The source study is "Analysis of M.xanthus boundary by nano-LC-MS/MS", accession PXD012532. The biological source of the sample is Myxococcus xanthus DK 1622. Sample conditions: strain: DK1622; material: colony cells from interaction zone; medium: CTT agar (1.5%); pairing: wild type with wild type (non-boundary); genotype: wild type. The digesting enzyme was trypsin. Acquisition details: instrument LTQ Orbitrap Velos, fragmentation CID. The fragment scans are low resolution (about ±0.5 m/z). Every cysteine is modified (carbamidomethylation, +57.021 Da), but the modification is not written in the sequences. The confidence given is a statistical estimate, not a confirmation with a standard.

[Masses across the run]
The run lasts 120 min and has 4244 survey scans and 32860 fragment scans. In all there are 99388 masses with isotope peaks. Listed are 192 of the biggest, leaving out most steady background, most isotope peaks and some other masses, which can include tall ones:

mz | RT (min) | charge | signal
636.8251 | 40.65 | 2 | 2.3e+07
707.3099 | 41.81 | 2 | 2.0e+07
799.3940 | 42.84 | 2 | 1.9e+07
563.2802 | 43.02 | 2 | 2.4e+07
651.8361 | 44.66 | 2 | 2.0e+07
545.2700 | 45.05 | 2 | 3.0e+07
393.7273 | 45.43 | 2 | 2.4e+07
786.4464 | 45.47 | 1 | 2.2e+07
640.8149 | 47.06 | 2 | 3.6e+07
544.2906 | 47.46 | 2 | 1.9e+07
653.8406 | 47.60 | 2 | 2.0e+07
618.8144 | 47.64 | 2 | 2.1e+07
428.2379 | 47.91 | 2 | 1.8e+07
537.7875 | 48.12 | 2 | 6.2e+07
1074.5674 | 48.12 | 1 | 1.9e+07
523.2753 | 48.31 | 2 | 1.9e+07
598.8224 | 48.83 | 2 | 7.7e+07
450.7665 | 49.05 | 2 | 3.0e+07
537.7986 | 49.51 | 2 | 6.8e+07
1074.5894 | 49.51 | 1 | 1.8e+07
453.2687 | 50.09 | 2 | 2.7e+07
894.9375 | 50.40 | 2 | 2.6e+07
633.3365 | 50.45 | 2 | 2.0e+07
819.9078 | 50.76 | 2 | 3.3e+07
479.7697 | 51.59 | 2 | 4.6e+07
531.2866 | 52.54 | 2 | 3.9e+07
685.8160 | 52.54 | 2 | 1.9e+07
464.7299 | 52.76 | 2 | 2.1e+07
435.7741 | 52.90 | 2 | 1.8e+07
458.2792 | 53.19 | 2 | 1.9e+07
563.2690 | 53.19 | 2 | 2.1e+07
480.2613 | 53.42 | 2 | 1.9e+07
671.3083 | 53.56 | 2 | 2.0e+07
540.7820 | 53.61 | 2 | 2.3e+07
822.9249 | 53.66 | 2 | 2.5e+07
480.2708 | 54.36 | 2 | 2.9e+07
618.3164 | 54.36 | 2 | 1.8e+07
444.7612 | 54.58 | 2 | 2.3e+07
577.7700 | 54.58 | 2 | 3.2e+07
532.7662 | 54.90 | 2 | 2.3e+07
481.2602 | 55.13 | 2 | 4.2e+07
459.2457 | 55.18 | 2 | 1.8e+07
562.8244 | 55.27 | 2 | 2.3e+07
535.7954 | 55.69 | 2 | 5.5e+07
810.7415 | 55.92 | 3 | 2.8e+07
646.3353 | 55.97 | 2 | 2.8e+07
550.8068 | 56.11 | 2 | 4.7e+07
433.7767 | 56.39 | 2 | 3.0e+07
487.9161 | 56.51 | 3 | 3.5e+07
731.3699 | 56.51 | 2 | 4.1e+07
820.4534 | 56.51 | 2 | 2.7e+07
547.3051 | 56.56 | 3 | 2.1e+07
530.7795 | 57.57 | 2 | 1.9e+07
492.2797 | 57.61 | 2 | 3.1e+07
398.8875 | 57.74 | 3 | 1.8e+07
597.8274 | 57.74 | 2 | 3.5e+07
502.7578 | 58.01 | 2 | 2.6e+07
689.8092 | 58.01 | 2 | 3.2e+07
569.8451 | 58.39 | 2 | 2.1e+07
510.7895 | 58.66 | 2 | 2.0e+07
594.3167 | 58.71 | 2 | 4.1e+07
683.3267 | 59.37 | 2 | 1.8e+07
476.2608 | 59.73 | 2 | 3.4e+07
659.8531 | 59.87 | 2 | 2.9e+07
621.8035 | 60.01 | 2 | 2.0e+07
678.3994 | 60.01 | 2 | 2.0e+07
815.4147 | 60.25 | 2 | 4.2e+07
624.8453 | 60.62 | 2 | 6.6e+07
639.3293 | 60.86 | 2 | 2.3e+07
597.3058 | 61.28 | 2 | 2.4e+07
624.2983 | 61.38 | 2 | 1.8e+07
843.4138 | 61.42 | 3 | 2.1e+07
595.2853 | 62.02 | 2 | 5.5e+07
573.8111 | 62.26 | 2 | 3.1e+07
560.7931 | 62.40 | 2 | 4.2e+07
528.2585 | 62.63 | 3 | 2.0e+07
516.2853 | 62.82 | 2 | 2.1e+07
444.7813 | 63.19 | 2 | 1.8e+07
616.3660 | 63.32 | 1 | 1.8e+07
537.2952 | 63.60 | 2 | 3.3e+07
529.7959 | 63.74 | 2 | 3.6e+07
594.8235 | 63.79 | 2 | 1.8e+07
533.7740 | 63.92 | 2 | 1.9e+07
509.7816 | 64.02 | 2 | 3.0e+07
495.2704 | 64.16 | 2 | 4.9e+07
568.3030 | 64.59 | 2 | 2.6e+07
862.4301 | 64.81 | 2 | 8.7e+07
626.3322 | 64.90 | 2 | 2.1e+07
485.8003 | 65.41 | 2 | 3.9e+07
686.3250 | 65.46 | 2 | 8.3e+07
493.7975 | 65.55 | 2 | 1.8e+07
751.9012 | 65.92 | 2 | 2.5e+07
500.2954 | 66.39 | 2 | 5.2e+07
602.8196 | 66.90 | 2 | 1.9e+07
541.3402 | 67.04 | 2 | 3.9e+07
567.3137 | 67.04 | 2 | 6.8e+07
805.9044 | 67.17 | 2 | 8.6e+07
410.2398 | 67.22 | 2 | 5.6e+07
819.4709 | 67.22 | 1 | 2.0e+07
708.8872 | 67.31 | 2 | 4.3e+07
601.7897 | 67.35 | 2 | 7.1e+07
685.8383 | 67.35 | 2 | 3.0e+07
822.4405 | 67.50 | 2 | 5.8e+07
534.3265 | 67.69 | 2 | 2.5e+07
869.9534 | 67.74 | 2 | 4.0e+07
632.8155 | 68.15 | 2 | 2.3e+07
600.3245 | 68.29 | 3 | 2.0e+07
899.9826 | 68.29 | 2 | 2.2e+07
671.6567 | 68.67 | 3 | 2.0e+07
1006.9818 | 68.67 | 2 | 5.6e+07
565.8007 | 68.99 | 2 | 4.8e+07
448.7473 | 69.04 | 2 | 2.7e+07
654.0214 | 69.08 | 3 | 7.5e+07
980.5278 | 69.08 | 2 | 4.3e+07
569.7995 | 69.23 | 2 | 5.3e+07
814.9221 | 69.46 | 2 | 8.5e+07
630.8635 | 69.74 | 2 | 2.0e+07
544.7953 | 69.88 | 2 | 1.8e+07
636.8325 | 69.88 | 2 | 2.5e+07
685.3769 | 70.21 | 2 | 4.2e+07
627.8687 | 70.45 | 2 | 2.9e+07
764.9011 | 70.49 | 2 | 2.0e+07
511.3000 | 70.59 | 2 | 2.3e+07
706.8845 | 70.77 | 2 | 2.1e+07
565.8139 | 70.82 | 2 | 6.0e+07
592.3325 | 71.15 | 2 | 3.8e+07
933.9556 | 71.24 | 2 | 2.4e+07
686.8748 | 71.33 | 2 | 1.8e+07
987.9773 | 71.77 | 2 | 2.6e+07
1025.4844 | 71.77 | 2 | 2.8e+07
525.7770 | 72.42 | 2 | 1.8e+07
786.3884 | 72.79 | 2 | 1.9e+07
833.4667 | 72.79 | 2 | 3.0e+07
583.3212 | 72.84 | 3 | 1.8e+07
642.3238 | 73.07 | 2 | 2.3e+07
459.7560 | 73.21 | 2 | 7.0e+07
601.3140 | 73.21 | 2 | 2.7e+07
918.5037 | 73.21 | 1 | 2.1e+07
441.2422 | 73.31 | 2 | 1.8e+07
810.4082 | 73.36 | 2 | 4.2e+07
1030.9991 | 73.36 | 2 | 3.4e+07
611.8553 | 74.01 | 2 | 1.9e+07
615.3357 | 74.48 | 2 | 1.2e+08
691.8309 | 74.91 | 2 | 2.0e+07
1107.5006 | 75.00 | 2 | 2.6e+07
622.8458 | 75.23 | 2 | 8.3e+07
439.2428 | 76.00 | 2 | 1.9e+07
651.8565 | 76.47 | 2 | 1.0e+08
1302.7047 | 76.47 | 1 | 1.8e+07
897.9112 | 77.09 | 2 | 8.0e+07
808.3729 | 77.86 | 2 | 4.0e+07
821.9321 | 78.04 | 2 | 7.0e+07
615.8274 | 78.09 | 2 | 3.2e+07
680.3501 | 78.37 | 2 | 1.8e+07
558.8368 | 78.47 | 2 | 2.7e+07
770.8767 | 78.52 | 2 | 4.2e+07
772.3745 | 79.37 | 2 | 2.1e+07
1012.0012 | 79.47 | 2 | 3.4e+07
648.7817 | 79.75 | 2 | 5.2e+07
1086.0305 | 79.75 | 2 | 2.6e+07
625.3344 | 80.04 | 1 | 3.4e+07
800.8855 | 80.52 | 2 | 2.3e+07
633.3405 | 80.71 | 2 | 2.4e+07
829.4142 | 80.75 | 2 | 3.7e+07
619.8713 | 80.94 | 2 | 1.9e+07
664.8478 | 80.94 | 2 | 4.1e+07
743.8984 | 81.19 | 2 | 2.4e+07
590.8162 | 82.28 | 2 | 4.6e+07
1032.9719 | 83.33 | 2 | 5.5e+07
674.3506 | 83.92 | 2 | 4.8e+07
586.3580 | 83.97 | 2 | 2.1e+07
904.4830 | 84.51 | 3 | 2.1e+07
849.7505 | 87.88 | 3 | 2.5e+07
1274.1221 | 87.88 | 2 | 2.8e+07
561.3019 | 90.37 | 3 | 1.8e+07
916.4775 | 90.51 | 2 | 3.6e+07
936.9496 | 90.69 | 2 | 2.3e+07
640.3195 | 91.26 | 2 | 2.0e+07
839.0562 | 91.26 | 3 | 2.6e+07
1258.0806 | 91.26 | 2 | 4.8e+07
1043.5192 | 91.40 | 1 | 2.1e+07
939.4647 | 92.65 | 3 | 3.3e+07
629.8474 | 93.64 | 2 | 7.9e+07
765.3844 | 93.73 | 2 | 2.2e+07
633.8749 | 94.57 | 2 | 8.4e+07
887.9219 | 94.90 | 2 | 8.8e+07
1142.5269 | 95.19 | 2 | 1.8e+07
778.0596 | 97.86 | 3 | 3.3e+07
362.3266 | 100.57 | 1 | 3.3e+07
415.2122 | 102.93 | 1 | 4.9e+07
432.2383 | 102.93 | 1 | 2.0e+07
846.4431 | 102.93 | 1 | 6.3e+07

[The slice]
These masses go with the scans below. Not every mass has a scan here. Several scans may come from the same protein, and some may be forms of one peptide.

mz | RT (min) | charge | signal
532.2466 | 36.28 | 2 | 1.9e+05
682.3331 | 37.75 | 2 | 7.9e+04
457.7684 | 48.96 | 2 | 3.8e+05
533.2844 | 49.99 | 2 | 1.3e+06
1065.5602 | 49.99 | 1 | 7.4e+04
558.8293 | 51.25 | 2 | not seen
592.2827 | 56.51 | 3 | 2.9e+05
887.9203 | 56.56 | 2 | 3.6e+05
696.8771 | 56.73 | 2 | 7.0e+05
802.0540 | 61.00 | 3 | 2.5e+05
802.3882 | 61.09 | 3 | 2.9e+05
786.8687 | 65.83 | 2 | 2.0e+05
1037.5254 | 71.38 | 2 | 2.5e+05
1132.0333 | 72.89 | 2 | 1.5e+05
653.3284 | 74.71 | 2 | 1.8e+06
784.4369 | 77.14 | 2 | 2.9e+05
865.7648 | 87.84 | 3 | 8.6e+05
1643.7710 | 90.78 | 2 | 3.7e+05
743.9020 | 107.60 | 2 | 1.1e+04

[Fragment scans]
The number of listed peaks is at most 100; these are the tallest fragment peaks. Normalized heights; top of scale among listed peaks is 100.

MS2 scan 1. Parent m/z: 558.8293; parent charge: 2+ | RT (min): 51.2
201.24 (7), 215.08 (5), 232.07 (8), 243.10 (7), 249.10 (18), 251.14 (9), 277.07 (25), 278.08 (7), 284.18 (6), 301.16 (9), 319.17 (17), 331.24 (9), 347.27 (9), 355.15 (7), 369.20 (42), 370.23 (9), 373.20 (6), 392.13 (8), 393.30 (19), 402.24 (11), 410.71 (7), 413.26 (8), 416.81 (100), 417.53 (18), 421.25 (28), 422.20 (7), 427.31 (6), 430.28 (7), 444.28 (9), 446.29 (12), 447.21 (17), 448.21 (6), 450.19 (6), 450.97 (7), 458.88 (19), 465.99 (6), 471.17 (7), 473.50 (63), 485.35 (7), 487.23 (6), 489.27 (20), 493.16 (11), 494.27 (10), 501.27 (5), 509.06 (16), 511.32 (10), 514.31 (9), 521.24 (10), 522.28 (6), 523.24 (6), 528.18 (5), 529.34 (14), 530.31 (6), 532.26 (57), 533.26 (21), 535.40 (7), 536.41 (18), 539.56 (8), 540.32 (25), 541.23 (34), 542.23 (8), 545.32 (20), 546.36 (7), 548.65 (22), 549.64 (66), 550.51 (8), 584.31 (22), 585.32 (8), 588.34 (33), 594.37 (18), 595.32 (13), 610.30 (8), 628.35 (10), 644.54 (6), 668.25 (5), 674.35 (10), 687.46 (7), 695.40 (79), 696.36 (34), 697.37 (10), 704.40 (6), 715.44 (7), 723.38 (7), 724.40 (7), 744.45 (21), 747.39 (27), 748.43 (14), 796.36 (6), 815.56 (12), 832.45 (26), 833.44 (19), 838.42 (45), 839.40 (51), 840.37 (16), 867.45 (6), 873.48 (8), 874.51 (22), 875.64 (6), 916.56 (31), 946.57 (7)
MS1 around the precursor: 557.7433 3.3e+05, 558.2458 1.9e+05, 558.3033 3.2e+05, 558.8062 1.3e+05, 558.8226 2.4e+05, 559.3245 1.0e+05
Putative peptide: TVTAGVVSAVGR
Reliability: highly likely
Source protein: Peptidase, S1C (Protease Do) subfamily (MXAN_4433, Q1D419)
Fragment matches:
549.64 → precursor-18^2
588.34 → y6
916.56 → y10
744.45 → y8
489.27 → y5
458.88 → y10^2
529.34 → b6
815.56 → y9
402.24 → y4
511.32 → b6-18
628.35 → b7
331.24 → y3
610.30 → b7-18
232.07 → y2
430.28 → b5
201.24 → b2
355.15 → b4-18
715.44 → b8
471.17 → y5-18
373.20 → b4
284.18 → b3-18
530.31 → b6 M+1
867.45 → b10-18
215.08 → y2-17

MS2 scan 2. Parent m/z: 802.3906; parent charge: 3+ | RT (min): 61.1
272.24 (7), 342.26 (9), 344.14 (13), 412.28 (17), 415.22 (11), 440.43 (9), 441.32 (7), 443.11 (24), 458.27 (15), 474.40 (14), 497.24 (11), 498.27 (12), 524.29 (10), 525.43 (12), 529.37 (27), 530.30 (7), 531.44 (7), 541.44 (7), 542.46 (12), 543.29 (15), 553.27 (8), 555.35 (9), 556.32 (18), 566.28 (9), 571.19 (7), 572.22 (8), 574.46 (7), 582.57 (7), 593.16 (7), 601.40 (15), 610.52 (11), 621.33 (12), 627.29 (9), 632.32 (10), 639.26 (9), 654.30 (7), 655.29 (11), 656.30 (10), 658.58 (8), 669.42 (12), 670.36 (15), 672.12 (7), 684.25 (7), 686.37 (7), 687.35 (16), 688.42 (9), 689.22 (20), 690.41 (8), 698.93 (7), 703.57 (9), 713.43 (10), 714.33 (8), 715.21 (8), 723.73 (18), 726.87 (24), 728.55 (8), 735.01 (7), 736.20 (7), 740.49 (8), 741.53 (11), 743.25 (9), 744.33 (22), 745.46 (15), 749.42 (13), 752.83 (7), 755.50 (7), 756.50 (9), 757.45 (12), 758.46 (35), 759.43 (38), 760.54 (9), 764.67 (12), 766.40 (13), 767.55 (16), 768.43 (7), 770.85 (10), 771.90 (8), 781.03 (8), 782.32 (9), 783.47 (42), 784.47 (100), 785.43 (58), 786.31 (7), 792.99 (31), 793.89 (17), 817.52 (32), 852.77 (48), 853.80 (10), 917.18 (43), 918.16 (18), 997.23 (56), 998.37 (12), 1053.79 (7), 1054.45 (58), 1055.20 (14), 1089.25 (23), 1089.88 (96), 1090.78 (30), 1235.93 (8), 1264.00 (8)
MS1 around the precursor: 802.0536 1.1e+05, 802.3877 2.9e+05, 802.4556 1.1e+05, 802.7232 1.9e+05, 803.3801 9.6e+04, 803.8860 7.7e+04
Putative peptide: LLANCEADAACTQAYPNLRPR with an M+1 precursor
Reliability: about even
Other contenders: LLANCEADAACTQAYPN[+0.9840]LRPR (less likely); LLANCEADAACTQ[+0.9840]AYPNLRPR (less likely); LLAN[+0.9840]CEADAACTQAYPNLRPR (less likely)
Source protein: Hydrolase, alpha/beta fold family (MXAN_6828, Q1CXC8), if the peptide is right
Fragment matches (top candidate):
1089.88 → y19^2
1054.45 → y18^2
997.23 → y17^2
852.77 → y15^2
917.18 → y16^2
759.43 → y13^2
726.87 → y19^3
723.73 → y12^2
412.28 → b4
458.27 → y7^2
655.29 → y5
524.29 → y4-17
555.35 → b5-17
572.22 → b5
684.25 → b6-17
541.44 → y4
272.24 → y2

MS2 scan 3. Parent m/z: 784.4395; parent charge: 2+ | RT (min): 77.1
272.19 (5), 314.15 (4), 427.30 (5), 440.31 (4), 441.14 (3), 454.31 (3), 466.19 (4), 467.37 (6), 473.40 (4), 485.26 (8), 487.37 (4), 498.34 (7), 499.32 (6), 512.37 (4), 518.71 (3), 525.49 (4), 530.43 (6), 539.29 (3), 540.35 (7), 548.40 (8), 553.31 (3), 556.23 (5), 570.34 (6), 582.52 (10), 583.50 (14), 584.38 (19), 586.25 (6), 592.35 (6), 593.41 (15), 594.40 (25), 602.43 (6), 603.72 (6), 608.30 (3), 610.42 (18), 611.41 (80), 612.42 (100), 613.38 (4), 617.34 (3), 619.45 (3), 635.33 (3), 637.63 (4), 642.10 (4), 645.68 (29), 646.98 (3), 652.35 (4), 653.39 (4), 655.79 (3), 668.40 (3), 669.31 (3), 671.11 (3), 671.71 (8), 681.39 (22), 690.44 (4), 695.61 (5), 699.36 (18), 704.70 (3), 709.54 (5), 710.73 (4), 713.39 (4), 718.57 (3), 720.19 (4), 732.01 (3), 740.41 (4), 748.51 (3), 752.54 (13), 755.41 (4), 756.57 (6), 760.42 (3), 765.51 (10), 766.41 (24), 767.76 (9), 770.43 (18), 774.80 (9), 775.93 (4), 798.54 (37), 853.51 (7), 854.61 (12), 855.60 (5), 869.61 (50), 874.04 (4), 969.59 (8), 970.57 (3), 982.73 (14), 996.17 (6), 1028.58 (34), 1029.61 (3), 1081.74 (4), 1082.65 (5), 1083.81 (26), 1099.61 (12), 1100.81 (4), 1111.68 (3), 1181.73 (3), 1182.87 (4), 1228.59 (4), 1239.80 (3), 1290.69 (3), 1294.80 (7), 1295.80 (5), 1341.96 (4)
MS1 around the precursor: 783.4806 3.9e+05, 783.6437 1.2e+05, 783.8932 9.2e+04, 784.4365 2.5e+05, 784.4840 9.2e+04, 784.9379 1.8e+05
Putative peptide: GAEAGVTLAPVDGLGLK
Reliability: almost certain
Source protein: TonB-dependent receptor (MXAN_6044, Q1CZJ4)
Fragment matches:
611.41 → y13-18^2
869.61 → y9
798.54 → y8
1083.81 → y11
681.39 → b8-18
584.38 → y6-18
699.36 → b8
770.43 → b9
982.73 → y10
752.54 → b9-18
485.26 → b6
602.43 → y6
467.37 → b6-18
586.25 → b7
1081.74 → b12
1182.87 → y12
487.37 → y5
1239.80 → y13
1290.69 → b15-18

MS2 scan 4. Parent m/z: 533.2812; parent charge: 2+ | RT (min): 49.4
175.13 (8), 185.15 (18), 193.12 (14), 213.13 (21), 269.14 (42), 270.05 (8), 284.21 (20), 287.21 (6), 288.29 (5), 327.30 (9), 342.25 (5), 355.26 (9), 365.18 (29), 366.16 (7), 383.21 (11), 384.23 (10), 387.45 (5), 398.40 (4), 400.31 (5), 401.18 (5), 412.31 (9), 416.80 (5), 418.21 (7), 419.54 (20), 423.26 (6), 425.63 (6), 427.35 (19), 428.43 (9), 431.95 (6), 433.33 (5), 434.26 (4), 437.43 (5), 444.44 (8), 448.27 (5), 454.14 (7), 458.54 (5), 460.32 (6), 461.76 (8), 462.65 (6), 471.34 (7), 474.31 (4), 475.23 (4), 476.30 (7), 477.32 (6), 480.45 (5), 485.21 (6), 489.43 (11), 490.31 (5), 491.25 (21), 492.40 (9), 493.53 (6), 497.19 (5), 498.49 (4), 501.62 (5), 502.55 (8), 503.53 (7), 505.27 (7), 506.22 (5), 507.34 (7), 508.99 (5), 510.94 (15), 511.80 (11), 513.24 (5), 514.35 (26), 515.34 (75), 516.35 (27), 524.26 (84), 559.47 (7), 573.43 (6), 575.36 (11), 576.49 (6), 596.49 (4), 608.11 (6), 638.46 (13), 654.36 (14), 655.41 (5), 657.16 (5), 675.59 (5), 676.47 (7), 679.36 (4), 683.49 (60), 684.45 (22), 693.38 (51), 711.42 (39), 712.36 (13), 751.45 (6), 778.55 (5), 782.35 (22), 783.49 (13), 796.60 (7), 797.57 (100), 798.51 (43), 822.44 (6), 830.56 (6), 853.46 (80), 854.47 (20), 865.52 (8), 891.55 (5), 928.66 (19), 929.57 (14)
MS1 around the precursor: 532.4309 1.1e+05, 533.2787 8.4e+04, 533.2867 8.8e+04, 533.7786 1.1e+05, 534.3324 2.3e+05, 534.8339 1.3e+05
Putative peptide: HMNPAQVLR
Reliability: highly likely
Source protein: Putative K(+)-stimulated pyrophosphate-energized sodium pump (hppA, Q1DBQ0)
Fragment matches:
797.57 → y7
524.26 → precursor-18^2
515.34 → y4
683.49 → y6
798.51 → y7 M+1
269.14 → b2
365.18 → b3-18
516.35 → y4 M+1
684.45 → y6 M+1
928.66 → y8
929.57 → y8 M+1
383.21 → b3
355.26 → a3
175.13 → y1
778.55 → b7
288.29 → y2
891.55 → b8
387.45 → y3
679.36 → b6

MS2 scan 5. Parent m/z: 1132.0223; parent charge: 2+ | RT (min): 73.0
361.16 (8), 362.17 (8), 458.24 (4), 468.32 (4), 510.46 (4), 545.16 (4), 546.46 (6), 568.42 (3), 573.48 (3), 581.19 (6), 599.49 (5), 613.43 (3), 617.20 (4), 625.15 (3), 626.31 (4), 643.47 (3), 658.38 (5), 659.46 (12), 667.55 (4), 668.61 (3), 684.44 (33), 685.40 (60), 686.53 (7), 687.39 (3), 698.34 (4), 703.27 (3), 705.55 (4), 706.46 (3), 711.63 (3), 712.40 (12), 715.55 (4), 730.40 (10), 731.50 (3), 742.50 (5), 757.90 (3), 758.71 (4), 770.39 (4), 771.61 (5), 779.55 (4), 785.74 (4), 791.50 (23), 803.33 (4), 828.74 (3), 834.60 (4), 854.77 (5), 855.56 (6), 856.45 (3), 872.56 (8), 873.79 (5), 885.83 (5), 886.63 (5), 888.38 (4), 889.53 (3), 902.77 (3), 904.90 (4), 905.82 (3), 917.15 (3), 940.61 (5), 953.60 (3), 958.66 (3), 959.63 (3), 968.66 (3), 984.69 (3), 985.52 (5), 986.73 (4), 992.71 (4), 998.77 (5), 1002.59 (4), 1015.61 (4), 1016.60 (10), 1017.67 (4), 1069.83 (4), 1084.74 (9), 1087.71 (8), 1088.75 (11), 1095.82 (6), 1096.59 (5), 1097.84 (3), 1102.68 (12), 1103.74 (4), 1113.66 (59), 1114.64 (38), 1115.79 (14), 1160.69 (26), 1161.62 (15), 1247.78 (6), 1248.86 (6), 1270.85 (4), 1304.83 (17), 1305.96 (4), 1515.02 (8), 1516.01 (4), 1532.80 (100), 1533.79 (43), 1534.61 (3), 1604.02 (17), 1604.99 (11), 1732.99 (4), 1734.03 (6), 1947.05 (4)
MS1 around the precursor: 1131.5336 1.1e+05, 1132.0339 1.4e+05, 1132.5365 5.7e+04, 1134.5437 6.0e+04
Putative peptide: IALMTEAPMGSPASAECVEAAR with an M+1 precursor
Reliability: highly likely
Source protein: Amidase family protein (MXAN_2852, Q1D8G0)
Fragment matches:
1532.80 → y15
1533.79 → y15 M+1
1160.69 → y11
1304.83 → y13
1604.02 → y16
1161.62 → y11 M+1
659.46 → b6
1102.68 → b11
712.40 → b7-18
1604.99 → y16 M+1
730.40 → b7
1084.74 → b11-18
1247.78 → y12
1248.86 → y12 M+1
940.61 → b9-18
1015.61 → b10
1305.96 → y13 M+1
705.55 → y6
992.71 → y9
1732.99 → y17
834.60 → y7
1103.74 → b11 M+1
1270.85 → b13
1947.05 → y19-18
958.66 → b9
731.50 → b7 M+1

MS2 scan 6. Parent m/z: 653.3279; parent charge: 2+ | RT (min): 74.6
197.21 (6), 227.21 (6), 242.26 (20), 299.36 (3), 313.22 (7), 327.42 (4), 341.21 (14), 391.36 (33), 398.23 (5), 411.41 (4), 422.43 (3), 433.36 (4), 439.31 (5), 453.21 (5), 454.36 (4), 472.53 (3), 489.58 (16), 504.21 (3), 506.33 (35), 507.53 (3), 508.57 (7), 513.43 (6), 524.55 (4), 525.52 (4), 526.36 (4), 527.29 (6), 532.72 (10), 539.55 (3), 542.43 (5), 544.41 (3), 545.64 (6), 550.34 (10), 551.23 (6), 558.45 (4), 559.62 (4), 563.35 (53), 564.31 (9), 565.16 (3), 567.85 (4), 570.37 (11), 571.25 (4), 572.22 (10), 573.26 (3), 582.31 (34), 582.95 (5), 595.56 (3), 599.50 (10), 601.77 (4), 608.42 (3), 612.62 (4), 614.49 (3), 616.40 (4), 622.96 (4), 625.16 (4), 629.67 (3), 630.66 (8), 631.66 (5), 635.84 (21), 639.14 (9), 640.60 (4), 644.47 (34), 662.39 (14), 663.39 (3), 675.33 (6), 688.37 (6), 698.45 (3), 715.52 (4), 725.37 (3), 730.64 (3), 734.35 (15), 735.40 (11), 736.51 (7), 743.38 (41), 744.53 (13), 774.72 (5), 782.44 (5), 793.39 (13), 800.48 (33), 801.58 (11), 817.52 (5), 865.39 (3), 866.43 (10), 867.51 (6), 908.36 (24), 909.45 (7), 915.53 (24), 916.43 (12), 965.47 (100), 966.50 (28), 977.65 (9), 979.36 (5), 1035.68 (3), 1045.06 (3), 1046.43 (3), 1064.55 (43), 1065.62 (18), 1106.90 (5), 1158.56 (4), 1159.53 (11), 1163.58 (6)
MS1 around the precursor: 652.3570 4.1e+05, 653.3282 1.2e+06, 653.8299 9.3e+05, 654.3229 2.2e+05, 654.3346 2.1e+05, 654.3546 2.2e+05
Putative peptide: AAVVGDMVGDPFK
Reliability: almost certain
Source protein: Putative K(+)-stimulated pyrophosphate-energized sodium pump (hppA, Q1DBQ0)
Fragment matches:
965.47 → y9
563.35 → y5
1064.55 → y10
743.38 → b8
506.33 → y4
644.47 → precursor-18^2
582.31 → y11^2
391.36 → y3
800.48 → b9
966.50 → y9 M+1
908.36 → y8
915.53 → b10
242.26 → b3
1065.62 → y10 M+1
662.39 → y6
341.21 → b4
793.39 → y7
744.53 → b8 M+1
916.43 → b10 M+1
1159.53 → b12
801.58 → b9 M+1
532.72 → y10^2
564.31 → y5 M+1
313.22 → a4
909.45 → y8 M+1
513.43 → b6
1163.58 → y11
398.23 → b5
782.44 → b9-18
616.40 → a7
507.53 → y4 M+1
663.39 → y6 M+1
725.37 → b8-18

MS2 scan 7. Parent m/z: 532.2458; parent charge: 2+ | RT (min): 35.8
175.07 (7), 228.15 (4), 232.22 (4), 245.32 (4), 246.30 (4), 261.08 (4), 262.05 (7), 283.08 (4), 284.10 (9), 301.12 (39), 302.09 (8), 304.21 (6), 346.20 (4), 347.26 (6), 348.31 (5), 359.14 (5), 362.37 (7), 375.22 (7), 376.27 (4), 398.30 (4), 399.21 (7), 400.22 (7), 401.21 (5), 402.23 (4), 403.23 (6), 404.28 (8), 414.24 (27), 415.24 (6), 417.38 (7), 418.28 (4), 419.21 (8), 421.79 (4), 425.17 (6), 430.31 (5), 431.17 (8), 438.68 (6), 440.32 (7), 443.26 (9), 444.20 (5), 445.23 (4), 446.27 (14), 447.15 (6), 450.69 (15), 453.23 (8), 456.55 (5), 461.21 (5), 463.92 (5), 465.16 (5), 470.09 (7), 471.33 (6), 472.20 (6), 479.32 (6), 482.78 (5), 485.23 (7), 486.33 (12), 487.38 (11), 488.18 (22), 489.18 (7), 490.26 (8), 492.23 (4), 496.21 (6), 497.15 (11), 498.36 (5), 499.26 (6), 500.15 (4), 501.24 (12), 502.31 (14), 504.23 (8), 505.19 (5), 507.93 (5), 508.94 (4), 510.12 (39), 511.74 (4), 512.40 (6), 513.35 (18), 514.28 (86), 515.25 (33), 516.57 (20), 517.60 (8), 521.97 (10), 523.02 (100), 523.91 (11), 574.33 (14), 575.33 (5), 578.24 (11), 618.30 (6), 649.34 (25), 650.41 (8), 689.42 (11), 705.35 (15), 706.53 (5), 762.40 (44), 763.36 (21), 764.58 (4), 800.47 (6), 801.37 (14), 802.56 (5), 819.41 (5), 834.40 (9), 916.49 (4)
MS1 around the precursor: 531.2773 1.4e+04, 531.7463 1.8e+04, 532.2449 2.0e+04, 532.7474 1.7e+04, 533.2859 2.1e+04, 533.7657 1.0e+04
Putative peptide: ASAEMQAEAR
Reliability: almost certain
Source protein: Outer membrane efflux protein (MXAN_7436, Q1CVN2)
Fragment matches:
523.02 → precursor-18^2
705.35 → y6
801.37 → b8-17
446.27 → y4
574.33 → y5
689.42 → b7
834.40 → y7
490.26 → b5
453.23 → y8^2
175.07 → y1
375.22 → y3
472.20 → b5-18
618.30 → b6
802.56 → b8-17 M+1
706.53 → y6 M+1
575.33 → y5 M+1
359.14 → b4

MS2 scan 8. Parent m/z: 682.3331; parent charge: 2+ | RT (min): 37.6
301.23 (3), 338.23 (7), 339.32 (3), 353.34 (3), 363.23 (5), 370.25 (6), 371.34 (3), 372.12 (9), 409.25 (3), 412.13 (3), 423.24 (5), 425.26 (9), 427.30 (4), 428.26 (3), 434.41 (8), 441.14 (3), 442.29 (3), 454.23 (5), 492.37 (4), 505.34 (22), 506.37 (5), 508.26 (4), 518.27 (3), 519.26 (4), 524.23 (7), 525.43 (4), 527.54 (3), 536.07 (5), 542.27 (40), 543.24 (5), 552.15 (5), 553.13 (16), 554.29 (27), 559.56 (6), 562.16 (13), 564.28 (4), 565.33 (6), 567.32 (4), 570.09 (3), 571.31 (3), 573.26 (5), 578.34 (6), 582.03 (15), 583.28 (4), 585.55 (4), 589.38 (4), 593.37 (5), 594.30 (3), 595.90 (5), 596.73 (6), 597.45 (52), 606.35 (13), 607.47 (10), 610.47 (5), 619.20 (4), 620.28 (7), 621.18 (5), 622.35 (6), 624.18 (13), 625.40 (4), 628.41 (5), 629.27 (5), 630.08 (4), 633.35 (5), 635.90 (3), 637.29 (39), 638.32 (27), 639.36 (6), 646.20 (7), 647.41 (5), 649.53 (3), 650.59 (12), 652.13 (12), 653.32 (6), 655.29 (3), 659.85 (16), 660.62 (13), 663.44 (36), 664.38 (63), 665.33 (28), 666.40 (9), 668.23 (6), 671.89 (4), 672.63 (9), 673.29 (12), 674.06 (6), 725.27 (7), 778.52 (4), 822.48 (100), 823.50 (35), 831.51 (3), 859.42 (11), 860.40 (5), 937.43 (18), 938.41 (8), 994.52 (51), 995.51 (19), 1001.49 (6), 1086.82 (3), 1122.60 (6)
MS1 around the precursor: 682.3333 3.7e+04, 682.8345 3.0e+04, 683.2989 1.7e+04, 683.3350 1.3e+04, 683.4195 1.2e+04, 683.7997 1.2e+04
Putative peptide: VAAQGDPGYAATSR
Reliability: almost certain
Source protein: Saccharopine dehydrogenase NADP binding domain-containing protein (MXAN_4435, Q1D417)
Fragment matches:
822.48 → y8
597.45 → y12^2
994.52 → y10
542.27 → b6
823.50 → y8 M+1
505.34 → y5
995.51 → y10 M+1
937.43 → y9
673.29 → precursor-18^2
859.42 → b9
434.41 → y4
938.41 → y9 M+1
524.23 → b6-18
1001.49 → b11
622.35 → b7-17
639.36 → b7
1122.60 → y11
370.25 → b4
363.23 → y3
860.40 → b9 M+1
543.24 → b6 M+1
506.37 → y5 M+1
427.30 → b5
409.25 → b5-18

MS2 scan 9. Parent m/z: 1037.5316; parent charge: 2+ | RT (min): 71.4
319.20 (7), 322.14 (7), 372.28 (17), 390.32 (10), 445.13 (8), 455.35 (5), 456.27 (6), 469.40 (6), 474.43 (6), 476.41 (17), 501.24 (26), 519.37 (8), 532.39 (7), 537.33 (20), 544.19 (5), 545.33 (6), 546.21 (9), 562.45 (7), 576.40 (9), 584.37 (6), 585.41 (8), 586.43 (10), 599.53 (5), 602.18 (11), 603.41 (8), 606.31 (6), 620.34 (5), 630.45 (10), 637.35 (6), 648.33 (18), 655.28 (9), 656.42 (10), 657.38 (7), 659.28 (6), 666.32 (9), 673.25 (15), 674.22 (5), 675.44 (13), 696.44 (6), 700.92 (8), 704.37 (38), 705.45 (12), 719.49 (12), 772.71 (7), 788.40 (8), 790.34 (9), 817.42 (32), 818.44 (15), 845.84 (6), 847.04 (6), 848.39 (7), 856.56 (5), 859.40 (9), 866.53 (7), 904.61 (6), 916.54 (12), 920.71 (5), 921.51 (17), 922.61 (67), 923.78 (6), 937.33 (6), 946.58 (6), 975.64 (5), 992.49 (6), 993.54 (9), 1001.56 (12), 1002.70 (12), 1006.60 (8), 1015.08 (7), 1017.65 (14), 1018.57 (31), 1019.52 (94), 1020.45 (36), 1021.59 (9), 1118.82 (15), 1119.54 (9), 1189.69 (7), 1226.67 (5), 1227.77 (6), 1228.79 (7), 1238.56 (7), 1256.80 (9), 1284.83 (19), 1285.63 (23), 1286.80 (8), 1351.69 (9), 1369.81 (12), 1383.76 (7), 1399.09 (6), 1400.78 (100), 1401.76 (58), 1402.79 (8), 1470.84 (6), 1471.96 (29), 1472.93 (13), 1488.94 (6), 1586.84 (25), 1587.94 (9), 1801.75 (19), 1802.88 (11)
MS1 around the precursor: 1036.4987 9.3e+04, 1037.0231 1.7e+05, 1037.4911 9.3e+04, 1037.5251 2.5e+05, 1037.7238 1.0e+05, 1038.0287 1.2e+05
Putative peptide: AQSSLDAPNATTVITAEDIR with an M+1 precursor
Reliability: almost certain
Source protein: TonB-dependent receptor (MXAN_6044, Q1CZJ4)
Fragment matches:
1400.78 → y13
1401.76 → y13 M+1
704.37 → y6
817.42 → y7
1471.96 → y14
1586.84 → y15
1285.63 → y12-18
673.25 → b7
1118.82 → y10
818.44 → y7 M+1
1017.65 → y9
1472.93 → y14 M+1
1369.81 → b14
916.54 → y8
705.45 → y6 M+1
1001.56 → y19^2
602.18 → b6
656.42 → b7-17
586.43 → y5-17 or y11-18^2
1587.94 → y15 M+1
655.28 → b7-18
1256.80 → b13
1351.69 → b14-18
585.41 → b6-17 or y5-18
700.92 → y13^2
866.53 → b9-18
1383.76 → y13-17
1238.56 → b13-18
532.39 → y4
1189.69 → y11
1470.84 → b15
584.37 → b6-18
469.40 → b5-18
674.22 → b7 M+1
856.56 → a9

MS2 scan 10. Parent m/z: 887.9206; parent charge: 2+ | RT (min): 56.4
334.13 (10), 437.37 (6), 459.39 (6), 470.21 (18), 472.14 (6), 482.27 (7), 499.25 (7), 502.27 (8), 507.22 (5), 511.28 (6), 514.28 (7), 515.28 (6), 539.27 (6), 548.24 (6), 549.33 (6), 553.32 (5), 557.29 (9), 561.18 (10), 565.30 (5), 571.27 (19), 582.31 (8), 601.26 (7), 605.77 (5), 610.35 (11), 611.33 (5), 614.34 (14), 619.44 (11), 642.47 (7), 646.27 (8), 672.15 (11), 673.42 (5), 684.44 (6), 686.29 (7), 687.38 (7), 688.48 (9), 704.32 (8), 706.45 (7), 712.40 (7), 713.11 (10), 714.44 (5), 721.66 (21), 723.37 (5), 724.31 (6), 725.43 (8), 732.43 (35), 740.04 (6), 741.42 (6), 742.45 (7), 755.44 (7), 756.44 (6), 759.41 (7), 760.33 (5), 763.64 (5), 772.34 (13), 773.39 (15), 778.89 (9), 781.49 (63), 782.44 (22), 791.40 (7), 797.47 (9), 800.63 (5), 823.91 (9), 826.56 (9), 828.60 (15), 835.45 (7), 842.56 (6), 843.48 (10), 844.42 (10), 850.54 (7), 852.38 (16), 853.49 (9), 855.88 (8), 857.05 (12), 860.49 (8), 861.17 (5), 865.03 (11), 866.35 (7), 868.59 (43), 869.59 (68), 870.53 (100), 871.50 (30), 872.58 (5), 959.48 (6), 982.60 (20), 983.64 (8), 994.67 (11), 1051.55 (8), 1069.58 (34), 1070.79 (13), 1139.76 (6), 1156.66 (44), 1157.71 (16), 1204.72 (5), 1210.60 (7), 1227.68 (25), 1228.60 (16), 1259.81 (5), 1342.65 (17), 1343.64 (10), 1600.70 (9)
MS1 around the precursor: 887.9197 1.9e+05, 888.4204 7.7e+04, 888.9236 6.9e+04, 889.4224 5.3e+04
Putative peptide: AFDVDASSNSPLTGTHR
Reliability: almost certain
Source protein: Outer membrane protein beta-barrel domain-containing protein (MXAN_4092, Q1D503)
Fragment matches:
781.49 → y7
1156.66 → y11
868.59 → y8
1069.58 → y10
1227.68 → y12
782.44 → y7 M+1
721.66 → y14^2
982.60 → y9
571.27 → y5
470.21 → y4
1342.65 → y13
1228.60 → y12 M+1
1157.71 → y11 M+1
852.38 → y16^2
614.34 → y12^2
672.15 → y13^2
619.44 → b6
1343.64 → y13 M+1
334.13 → b3
843.48 → y16-18^2
688.48 → b7-18
1600.70 → b16
778.89 → y15^2
1051.55 → y10-18
983.64 → y9 M+1
601.26 → b6-18
850.54 → y8-18
1210.60 → y12-17
706.45 → b7
548.24 → b5
684.44 → y6
553.32 → y5-18
1204.72 → b12

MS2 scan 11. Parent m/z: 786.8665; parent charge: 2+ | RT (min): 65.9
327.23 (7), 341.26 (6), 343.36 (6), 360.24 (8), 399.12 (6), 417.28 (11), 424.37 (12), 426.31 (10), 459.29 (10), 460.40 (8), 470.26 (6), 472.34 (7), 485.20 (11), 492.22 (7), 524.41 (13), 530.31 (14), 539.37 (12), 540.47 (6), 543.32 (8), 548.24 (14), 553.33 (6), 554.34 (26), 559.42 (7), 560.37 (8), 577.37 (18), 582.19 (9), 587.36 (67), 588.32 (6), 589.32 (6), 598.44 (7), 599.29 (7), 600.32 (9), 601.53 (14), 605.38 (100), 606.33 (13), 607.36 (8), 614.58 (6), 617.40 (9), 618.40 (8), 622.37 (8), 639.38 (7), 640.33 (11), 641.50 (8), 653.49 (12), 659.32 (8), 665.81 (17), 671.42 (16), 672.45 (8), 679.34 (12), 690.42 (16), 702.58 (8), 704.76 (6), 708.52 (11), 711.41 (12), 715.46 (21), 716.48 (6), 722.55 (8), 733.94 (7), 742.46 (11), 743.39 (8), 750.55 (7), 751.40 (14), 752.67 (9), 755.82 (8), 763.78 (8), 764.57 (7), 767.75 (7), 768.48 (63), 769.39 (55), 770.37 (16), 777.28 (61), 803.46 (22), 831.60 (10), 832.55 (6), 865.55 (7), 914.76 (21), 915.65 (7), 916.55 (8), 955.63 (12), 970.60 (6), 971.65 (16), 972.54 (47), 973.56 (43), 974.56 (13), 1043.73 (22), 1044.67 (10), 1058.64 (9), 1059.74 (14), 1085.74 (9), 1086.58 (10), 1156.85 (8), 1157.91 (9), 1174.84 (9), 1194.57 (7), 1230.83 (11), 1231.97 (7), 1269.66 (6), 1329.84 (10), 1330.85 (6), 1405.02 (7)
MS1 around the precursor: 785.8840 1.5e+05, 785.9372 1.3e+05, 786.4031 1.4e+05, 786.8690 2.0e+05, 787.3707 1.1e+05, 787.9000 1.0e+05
Putative peptide: APDDMEQANALIER
Reliability: almost certain
Source protein: DUF1993 domain-containing protein (MXAN_2164, Q1DAD6)
Fragment matches:
972.54 → b9
1043.73 → y9
715.46 → y6
914.76 → y8
530.31 → b5
601.53 → y5
417.28 → y3
1044.67 → y9 M+1
1174.84 → y10
659.32 → b6
915.65 → y8 M+1
716.48 → y6 M+1
1269.66 → b12

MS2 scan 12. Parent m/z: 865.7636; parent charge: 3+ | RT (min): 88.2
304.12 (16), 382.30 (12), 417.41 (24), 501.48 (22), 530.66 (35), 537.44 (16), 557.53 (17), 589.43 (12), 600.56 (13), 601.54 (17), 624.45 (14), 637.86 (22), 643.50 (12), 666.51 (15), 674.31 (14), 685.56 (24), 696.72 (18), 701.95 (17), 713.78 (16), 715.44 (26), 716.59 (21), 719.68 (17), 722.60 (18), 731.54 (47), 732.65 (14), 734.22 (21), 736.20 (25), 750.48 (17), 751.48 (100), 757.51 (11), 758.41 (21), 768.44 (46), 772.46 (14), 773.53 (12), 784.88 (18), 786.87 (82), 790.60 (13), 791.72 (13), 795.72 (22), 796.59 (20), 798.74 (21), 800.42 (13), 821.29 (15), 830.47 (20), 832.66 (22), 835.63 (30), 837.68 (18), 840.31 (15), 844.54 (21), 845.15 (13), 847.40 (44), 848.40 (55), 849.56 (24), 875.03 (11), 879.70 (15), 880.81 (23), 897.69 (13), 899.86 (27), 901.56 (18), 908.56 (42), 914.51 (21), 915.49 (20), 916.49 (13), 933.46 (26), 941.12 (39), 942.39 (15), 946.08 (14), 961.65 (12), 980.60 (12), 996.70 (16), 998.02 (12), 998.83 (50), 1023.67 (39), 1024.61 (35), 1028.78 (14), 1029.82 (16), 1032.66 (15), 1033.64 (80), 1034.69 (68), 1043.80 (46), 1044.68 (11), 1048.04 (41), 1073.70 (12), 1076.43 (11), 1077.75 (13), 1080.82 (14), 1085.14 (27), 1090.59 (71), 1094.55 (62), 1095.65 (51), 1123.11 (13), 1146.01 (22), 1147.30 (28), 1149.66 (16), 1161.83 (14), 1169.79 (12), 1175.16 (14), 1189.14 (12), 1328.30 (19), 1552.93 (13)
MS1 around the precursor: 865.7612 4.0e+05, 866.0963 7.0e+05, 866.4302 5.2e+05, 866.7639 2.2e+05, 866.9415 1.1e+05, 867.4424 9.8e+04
Relative to scan 11, this peptide measures about 1022.55 Da heavier. Shared peaks include that scan's y3, y5, y6, y8 and y9. Shifted by that mass: scan 11's b5 to 1552.93 (b15 here).
Putative peptide: LGQQPLSALDAPDDMEQANALIER
Reliability: almost certain
Source protein: DUF1993 domain-containing protein (MXAN_2164, Q1DAD6)
Fragment matches:
751.48 → y13^2
786.87 → y14^2
1033.64 → b20^2
1094.55 → b11
1095.65 → b11 M+1
1043.80 → y9
908.56 → b9
1023.67 → b10
941.12 → b18^2
530.66 → y4
1085.14 → y20^2
715.44 → y6
417.41 → y3
795.72 → b8
832.66 → b16-18^2
914.51 → y8
844.54 → y15^2
601.54 → y5
304.12 → y2
1552.93 → b15
1077.75 → b11-17
998.02 → b19^2
1044.68 → y9 M+1

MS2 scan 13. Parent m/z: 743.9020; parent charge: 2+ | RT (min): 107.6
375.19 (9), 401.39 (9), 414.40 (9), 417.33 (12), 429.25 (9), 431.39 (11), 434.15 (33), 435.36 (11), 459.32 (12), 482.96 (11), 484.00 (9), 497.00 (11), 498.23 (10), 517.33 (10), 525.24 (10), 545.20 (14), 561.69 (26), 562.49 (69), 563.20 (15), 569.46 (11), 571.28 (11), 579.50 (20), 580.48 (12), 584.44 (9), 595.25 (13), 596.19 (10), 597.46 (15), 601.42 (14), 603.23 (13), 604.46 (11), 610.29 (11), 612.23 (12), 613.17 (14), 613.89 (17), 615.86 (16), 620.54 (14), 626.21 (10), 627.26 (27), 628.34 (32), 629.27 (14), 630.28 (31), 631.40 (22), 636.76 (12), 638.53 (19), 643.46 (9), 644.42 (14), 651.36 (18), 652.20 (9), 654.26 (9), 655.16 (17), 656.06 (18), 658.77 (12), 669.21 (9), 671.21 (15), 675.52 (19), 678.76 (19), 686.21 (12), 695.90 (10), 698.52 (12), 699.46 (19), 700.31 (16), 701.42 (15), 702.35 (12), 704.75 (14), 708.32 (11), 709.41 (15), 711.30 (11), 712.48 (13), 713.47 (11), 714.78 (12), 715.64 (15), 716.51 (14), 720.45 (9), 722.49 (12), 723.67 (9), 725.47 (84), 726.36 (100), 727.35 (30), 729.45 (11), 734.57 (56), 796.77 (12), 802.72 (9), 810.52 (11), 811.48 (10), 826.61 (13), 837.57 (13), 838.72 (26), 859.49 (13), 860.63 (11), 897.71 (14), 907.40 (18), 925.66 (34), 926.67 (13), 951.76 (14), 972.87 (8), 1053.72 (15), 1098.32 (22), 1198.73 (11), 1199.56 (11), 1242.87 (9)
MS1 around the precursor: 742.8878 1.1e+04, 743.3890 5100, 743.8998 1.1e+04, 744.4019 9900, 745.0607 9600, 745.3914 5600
Putative peptide: unidentified

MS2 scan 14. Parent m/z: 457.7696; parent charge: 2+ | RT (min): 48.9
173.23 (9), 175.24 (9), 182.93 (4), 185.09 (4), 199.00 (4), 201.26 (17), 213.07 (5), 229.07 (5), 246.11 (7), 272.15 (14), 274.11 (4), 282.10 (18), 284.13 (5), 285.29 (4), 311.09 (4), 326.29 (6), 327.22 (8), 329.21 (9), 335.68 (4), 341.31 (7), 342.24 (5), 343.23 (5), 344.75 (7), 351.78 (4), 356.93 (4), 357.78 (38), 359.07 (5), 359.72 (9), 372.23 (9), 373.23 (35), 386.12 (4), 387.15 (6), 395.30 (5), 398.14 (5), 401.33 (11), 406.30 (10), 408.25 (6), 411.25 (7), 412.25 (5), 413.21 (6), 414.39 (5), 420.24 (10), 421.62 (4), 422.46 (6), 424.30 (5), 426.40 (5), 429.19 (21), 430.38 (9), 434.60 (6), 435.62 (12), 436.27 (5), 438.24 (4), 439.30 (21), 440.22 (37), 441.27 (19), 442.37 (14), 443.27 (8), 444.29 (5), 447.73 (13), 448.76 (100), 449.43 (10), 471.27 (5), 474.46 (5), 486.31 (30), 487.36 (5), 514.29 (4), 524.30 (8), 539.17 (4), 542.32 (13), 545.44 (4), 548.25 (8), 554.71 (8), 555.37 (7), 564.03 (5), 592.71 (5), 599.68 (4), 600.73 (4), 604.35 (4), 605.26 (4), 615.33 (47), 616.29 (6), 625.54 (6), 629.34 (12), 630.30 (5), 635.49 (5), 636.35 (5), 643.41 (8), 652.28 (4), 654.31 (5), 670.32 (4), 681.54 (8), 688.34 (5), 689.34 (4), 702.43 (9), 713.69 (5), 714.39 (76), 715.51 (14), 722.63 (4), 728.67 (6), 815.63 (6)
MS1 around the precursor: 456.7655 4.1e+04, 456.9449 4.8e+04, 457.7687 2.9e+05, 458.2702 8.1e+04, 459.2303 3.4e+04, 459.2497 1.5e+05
Putative peptide: VTVEITPR
Reliability: almost certain
Source protein: Activator of Hsp90 ATPase homologue 1/2-like C-terminal domain-containing protein (MXAN_4607, Q1D3J8)
Fragment matches:
448.76 → precursor-18^2
714.39 → y6
615.33 → y5
357.78 → y6^2
373.23 → y3
486.31 → y4
429.19 → b4
282.10 → b3-18
201.26 → b2
272.15 → y2 or a3
715.51 → y6 M+1
542.32 → b5
175.24 → y1
173.23 → a2
430.38 → b4 M+1
643.41 → b6
524.30 → b5-18
411.25 → b4-18
616.29 → y5 M+1
487.36 → y4 M+1

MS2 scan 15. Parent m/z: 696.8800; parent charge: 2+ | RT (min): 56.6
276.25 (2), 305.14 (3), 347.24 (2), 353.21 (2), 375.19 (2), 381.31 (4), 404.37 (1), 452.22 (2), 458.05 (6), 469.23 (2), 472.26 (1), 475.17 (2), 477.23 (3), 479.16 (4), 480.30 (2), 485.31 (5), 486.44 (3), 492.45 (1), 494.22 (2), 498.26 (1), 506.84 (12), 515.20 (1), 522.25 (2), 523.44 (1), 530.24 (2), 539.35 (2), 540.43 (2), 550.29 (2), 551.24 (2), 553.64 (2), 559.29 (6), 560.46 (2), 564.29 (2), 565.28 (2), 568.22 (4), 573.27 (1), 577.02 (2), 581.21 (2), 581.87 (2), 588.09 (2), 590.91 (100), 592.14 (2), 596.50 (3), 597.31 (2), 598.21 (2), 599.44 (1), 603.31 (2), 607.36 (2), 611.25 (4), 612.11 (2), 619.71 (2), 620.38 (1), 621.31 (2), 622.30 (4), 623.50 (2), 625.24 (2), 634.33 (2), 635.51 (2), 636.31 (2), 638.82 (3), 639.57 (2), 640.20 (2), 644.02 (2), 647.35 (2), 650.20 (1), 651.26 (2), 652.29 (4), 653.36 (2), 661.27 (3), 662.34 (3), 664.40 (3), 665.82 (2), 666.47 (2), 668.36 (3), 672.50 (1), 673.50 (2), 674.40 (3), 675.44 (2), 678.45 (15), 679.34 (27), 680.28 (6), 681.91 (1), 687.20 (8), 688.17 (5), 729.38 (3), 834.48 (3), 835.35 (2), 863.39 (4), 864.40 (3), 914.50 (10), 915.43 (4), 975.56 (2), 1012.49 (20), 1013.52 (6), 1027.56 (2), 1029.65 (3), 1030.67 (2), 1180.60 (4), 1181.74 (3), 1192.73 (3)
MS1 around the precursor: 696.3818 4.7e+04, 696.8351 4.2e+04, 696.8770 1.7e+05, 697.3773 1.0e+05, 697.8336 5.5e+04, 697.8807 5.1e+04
Putative peptide: VLPAPGEGPSLEAR
Reliability: highly likely
Source protein: Saccharopine dehydrogenase NADP binding domain-containing protein (MXAN_4435, Q1D417)
Fragment matches:
590.91 → y12^2
1012.49 → y10
506.84 → y10^2
1013.52 → y10 M+1
1180.60 → y12
381.31 → b4
729.38 → y7
664.40 → b7
1181.74 → y12 M+1

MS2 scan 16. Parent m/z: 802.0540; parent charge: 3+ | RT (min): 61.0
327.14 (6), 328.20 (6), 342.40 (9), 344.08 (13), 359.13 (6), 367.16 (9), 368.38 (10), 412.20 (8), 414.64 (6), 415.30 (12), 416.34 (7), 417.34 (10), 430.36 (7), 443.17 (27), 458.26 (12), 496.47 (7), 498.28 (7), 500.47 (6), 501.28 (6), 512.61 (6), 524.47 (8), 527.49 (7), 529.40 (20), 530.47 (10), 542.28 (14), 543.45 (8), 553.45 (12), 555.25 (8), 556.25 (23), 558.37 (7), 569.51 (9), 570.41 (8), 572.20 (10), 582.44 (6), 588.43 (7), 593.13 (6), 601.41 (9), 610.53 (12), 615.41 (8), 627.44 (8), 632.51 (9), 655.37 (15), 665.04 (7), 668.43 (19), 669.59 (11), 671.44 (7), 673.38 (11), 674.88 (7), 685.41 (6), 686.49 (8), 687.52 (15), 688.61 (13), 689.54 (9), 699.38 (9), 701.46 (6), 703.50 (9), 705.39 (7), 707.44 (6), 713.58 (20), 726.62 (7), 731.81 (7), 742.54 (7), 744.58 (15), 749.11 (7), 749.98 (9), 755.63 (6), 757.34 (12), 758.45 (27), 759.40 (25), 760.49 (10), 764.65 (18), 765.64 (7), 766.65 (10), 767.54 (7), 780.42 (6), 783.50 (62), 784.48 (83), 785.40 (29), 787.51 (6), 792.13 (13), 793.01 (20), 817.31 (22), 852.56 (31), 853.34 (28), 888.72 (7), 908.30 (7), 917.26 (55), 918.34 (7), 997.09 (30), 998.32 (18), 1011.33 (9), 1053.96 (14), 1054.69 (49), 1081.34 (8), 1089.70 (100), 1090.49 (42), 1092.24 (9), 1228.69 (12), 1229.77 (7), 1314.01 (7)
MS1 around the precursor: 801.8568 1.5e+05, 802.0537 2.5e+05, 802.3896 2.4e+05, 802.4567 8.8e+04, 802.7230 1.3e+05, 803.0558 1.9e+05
Putative peptide: LLANCEADAACTQAYPNLRPR
Reliability: almost certain
Source protein: Hydrolase, alpha/beta fold family (MXAN_6828, Q1CXC8)
Fragment matches:
1089.70 → y19^2
917.26 → y16^2
852.56 → y15^2
997.09 → y17^2
817.31 → y14^2
764.65 → y20^3
655.37 → y5
1053.96 → y18^2
458.26 → y7^2
673.38 → a6
572.20 → b5
412.20 → b4
555.25 → b5-17

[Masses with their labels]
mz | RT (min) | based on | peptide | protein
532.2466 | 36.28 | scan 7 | ASAEMQAEAR | Outer membrane efflux protein (Q1CVN2)
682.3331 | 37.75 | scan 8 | VAAQGDPGYAATSR | Saccharopine dehydrogenase NADP binding domain-containing protein (Q1D417)
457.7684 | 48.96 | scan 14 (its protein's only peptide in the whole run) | VTVEITPR | Activator of Hsp90 ATPase homologue 1/2-like C-terminal domain-containing protein (Q1D3J8) (rests on one peptide)
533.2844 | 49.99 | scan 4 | HMNPAQVLR | hppA
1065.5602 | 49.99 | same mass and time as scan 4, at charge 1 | HMNPAQVLR | hppA
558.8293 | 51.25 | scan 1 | TVTAGVVSAVGR | Peptidase, S1C (Protease Do) subfamily (Q1D419)
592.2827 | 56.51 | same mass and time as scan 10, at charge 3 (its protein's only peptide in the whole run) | AFDVDASSNSPLTGTHR | Outer membrane protein beta-barrel domain-containing protein (Q1D503) (rests on one peptide)
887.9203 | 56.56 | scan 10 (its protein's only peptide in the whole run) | AFDVDASSNSPLTGTHR | Outer membrane protein beta-barrel domain-containing protein (Q1D503) (rests on one peptide)
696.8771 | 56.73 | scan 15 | VLPAPGEGPSLEAR | Saccharopine dehydrogenase NADP binding domain-containing protein (Q1D417)
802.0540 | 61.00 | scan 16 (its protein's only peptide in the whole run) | LLANCEADAACTQAYPNLRPR | Hydrolase, alpha/beta fold family (Q1CXC8) (rests on one peptide)
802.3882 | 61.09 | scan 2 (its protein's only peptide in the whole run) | LLANCEADAACTQAYPNLRPR with an M+1 precursor (uncertain) | Hydrolase, alpha/beta fold family (Q1CXC8), if the peptide is right (rests on one peptide)
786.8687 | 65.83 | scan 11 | APDDMEQANALIER | DUF1993 domain-containing protein (Q1DAD6)
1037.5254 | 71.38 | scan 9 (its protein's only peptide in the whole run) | AQSSLDAPNATTVITAEDIR with an M+1 precursor | TonB-dependent receptor (Q1CZJ4) (rests on one peptide)
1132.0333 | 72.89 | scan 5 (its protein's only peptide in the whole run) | IALMTEAPMGSPASAECVEAAR with an M+1 precursor | Amidase family protein (Q1D8G0) (rests on one peptide)
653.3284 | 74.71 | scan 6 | AAVVGDMVGDPFK | hppA
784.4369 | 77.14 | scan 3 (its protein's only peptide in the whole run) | GAEAGVTLAPVDGLGLK | TonB-dependent receptor (Q1CZJ4) (rests on one peptide)
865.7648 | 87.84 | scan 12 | LGQQPLSALDAPDDMEQANALIER | DUF1993 domain-containing protein (Q1DAD6)
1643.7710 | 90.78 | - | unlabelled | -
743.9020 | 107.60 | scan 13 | unlabelled | -

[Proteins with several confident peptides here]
- Scans 3 and 9: 2 peptides of TonB-dependent receptor (MXAN_6044, Q1CZJ4). These scans cover residues 46-65 and 538-554 of its 682 residues.
- Scans 4 and 6: 2 peptides of Putative K(+)-stimulated pyrophosphate-energized sodium pump (hppA, Q1DBQ0). These scans cover residues 300-308 and 652-664 of its 692 residues.
- Scans 8 and 15: 2 peptides of Saccharopine dehydrogenase NADP binding domain-containing protein (MXAN_4435, Q1D417). These scans cover residues 316-329 and 357-370 of its 419 residues.
- Scans 11 and 12: 2 peptides of DUF1993 domain-containing protein (MXAN_2164, Q1DAD6). These scans cover residues 69-92 of its 175 residues.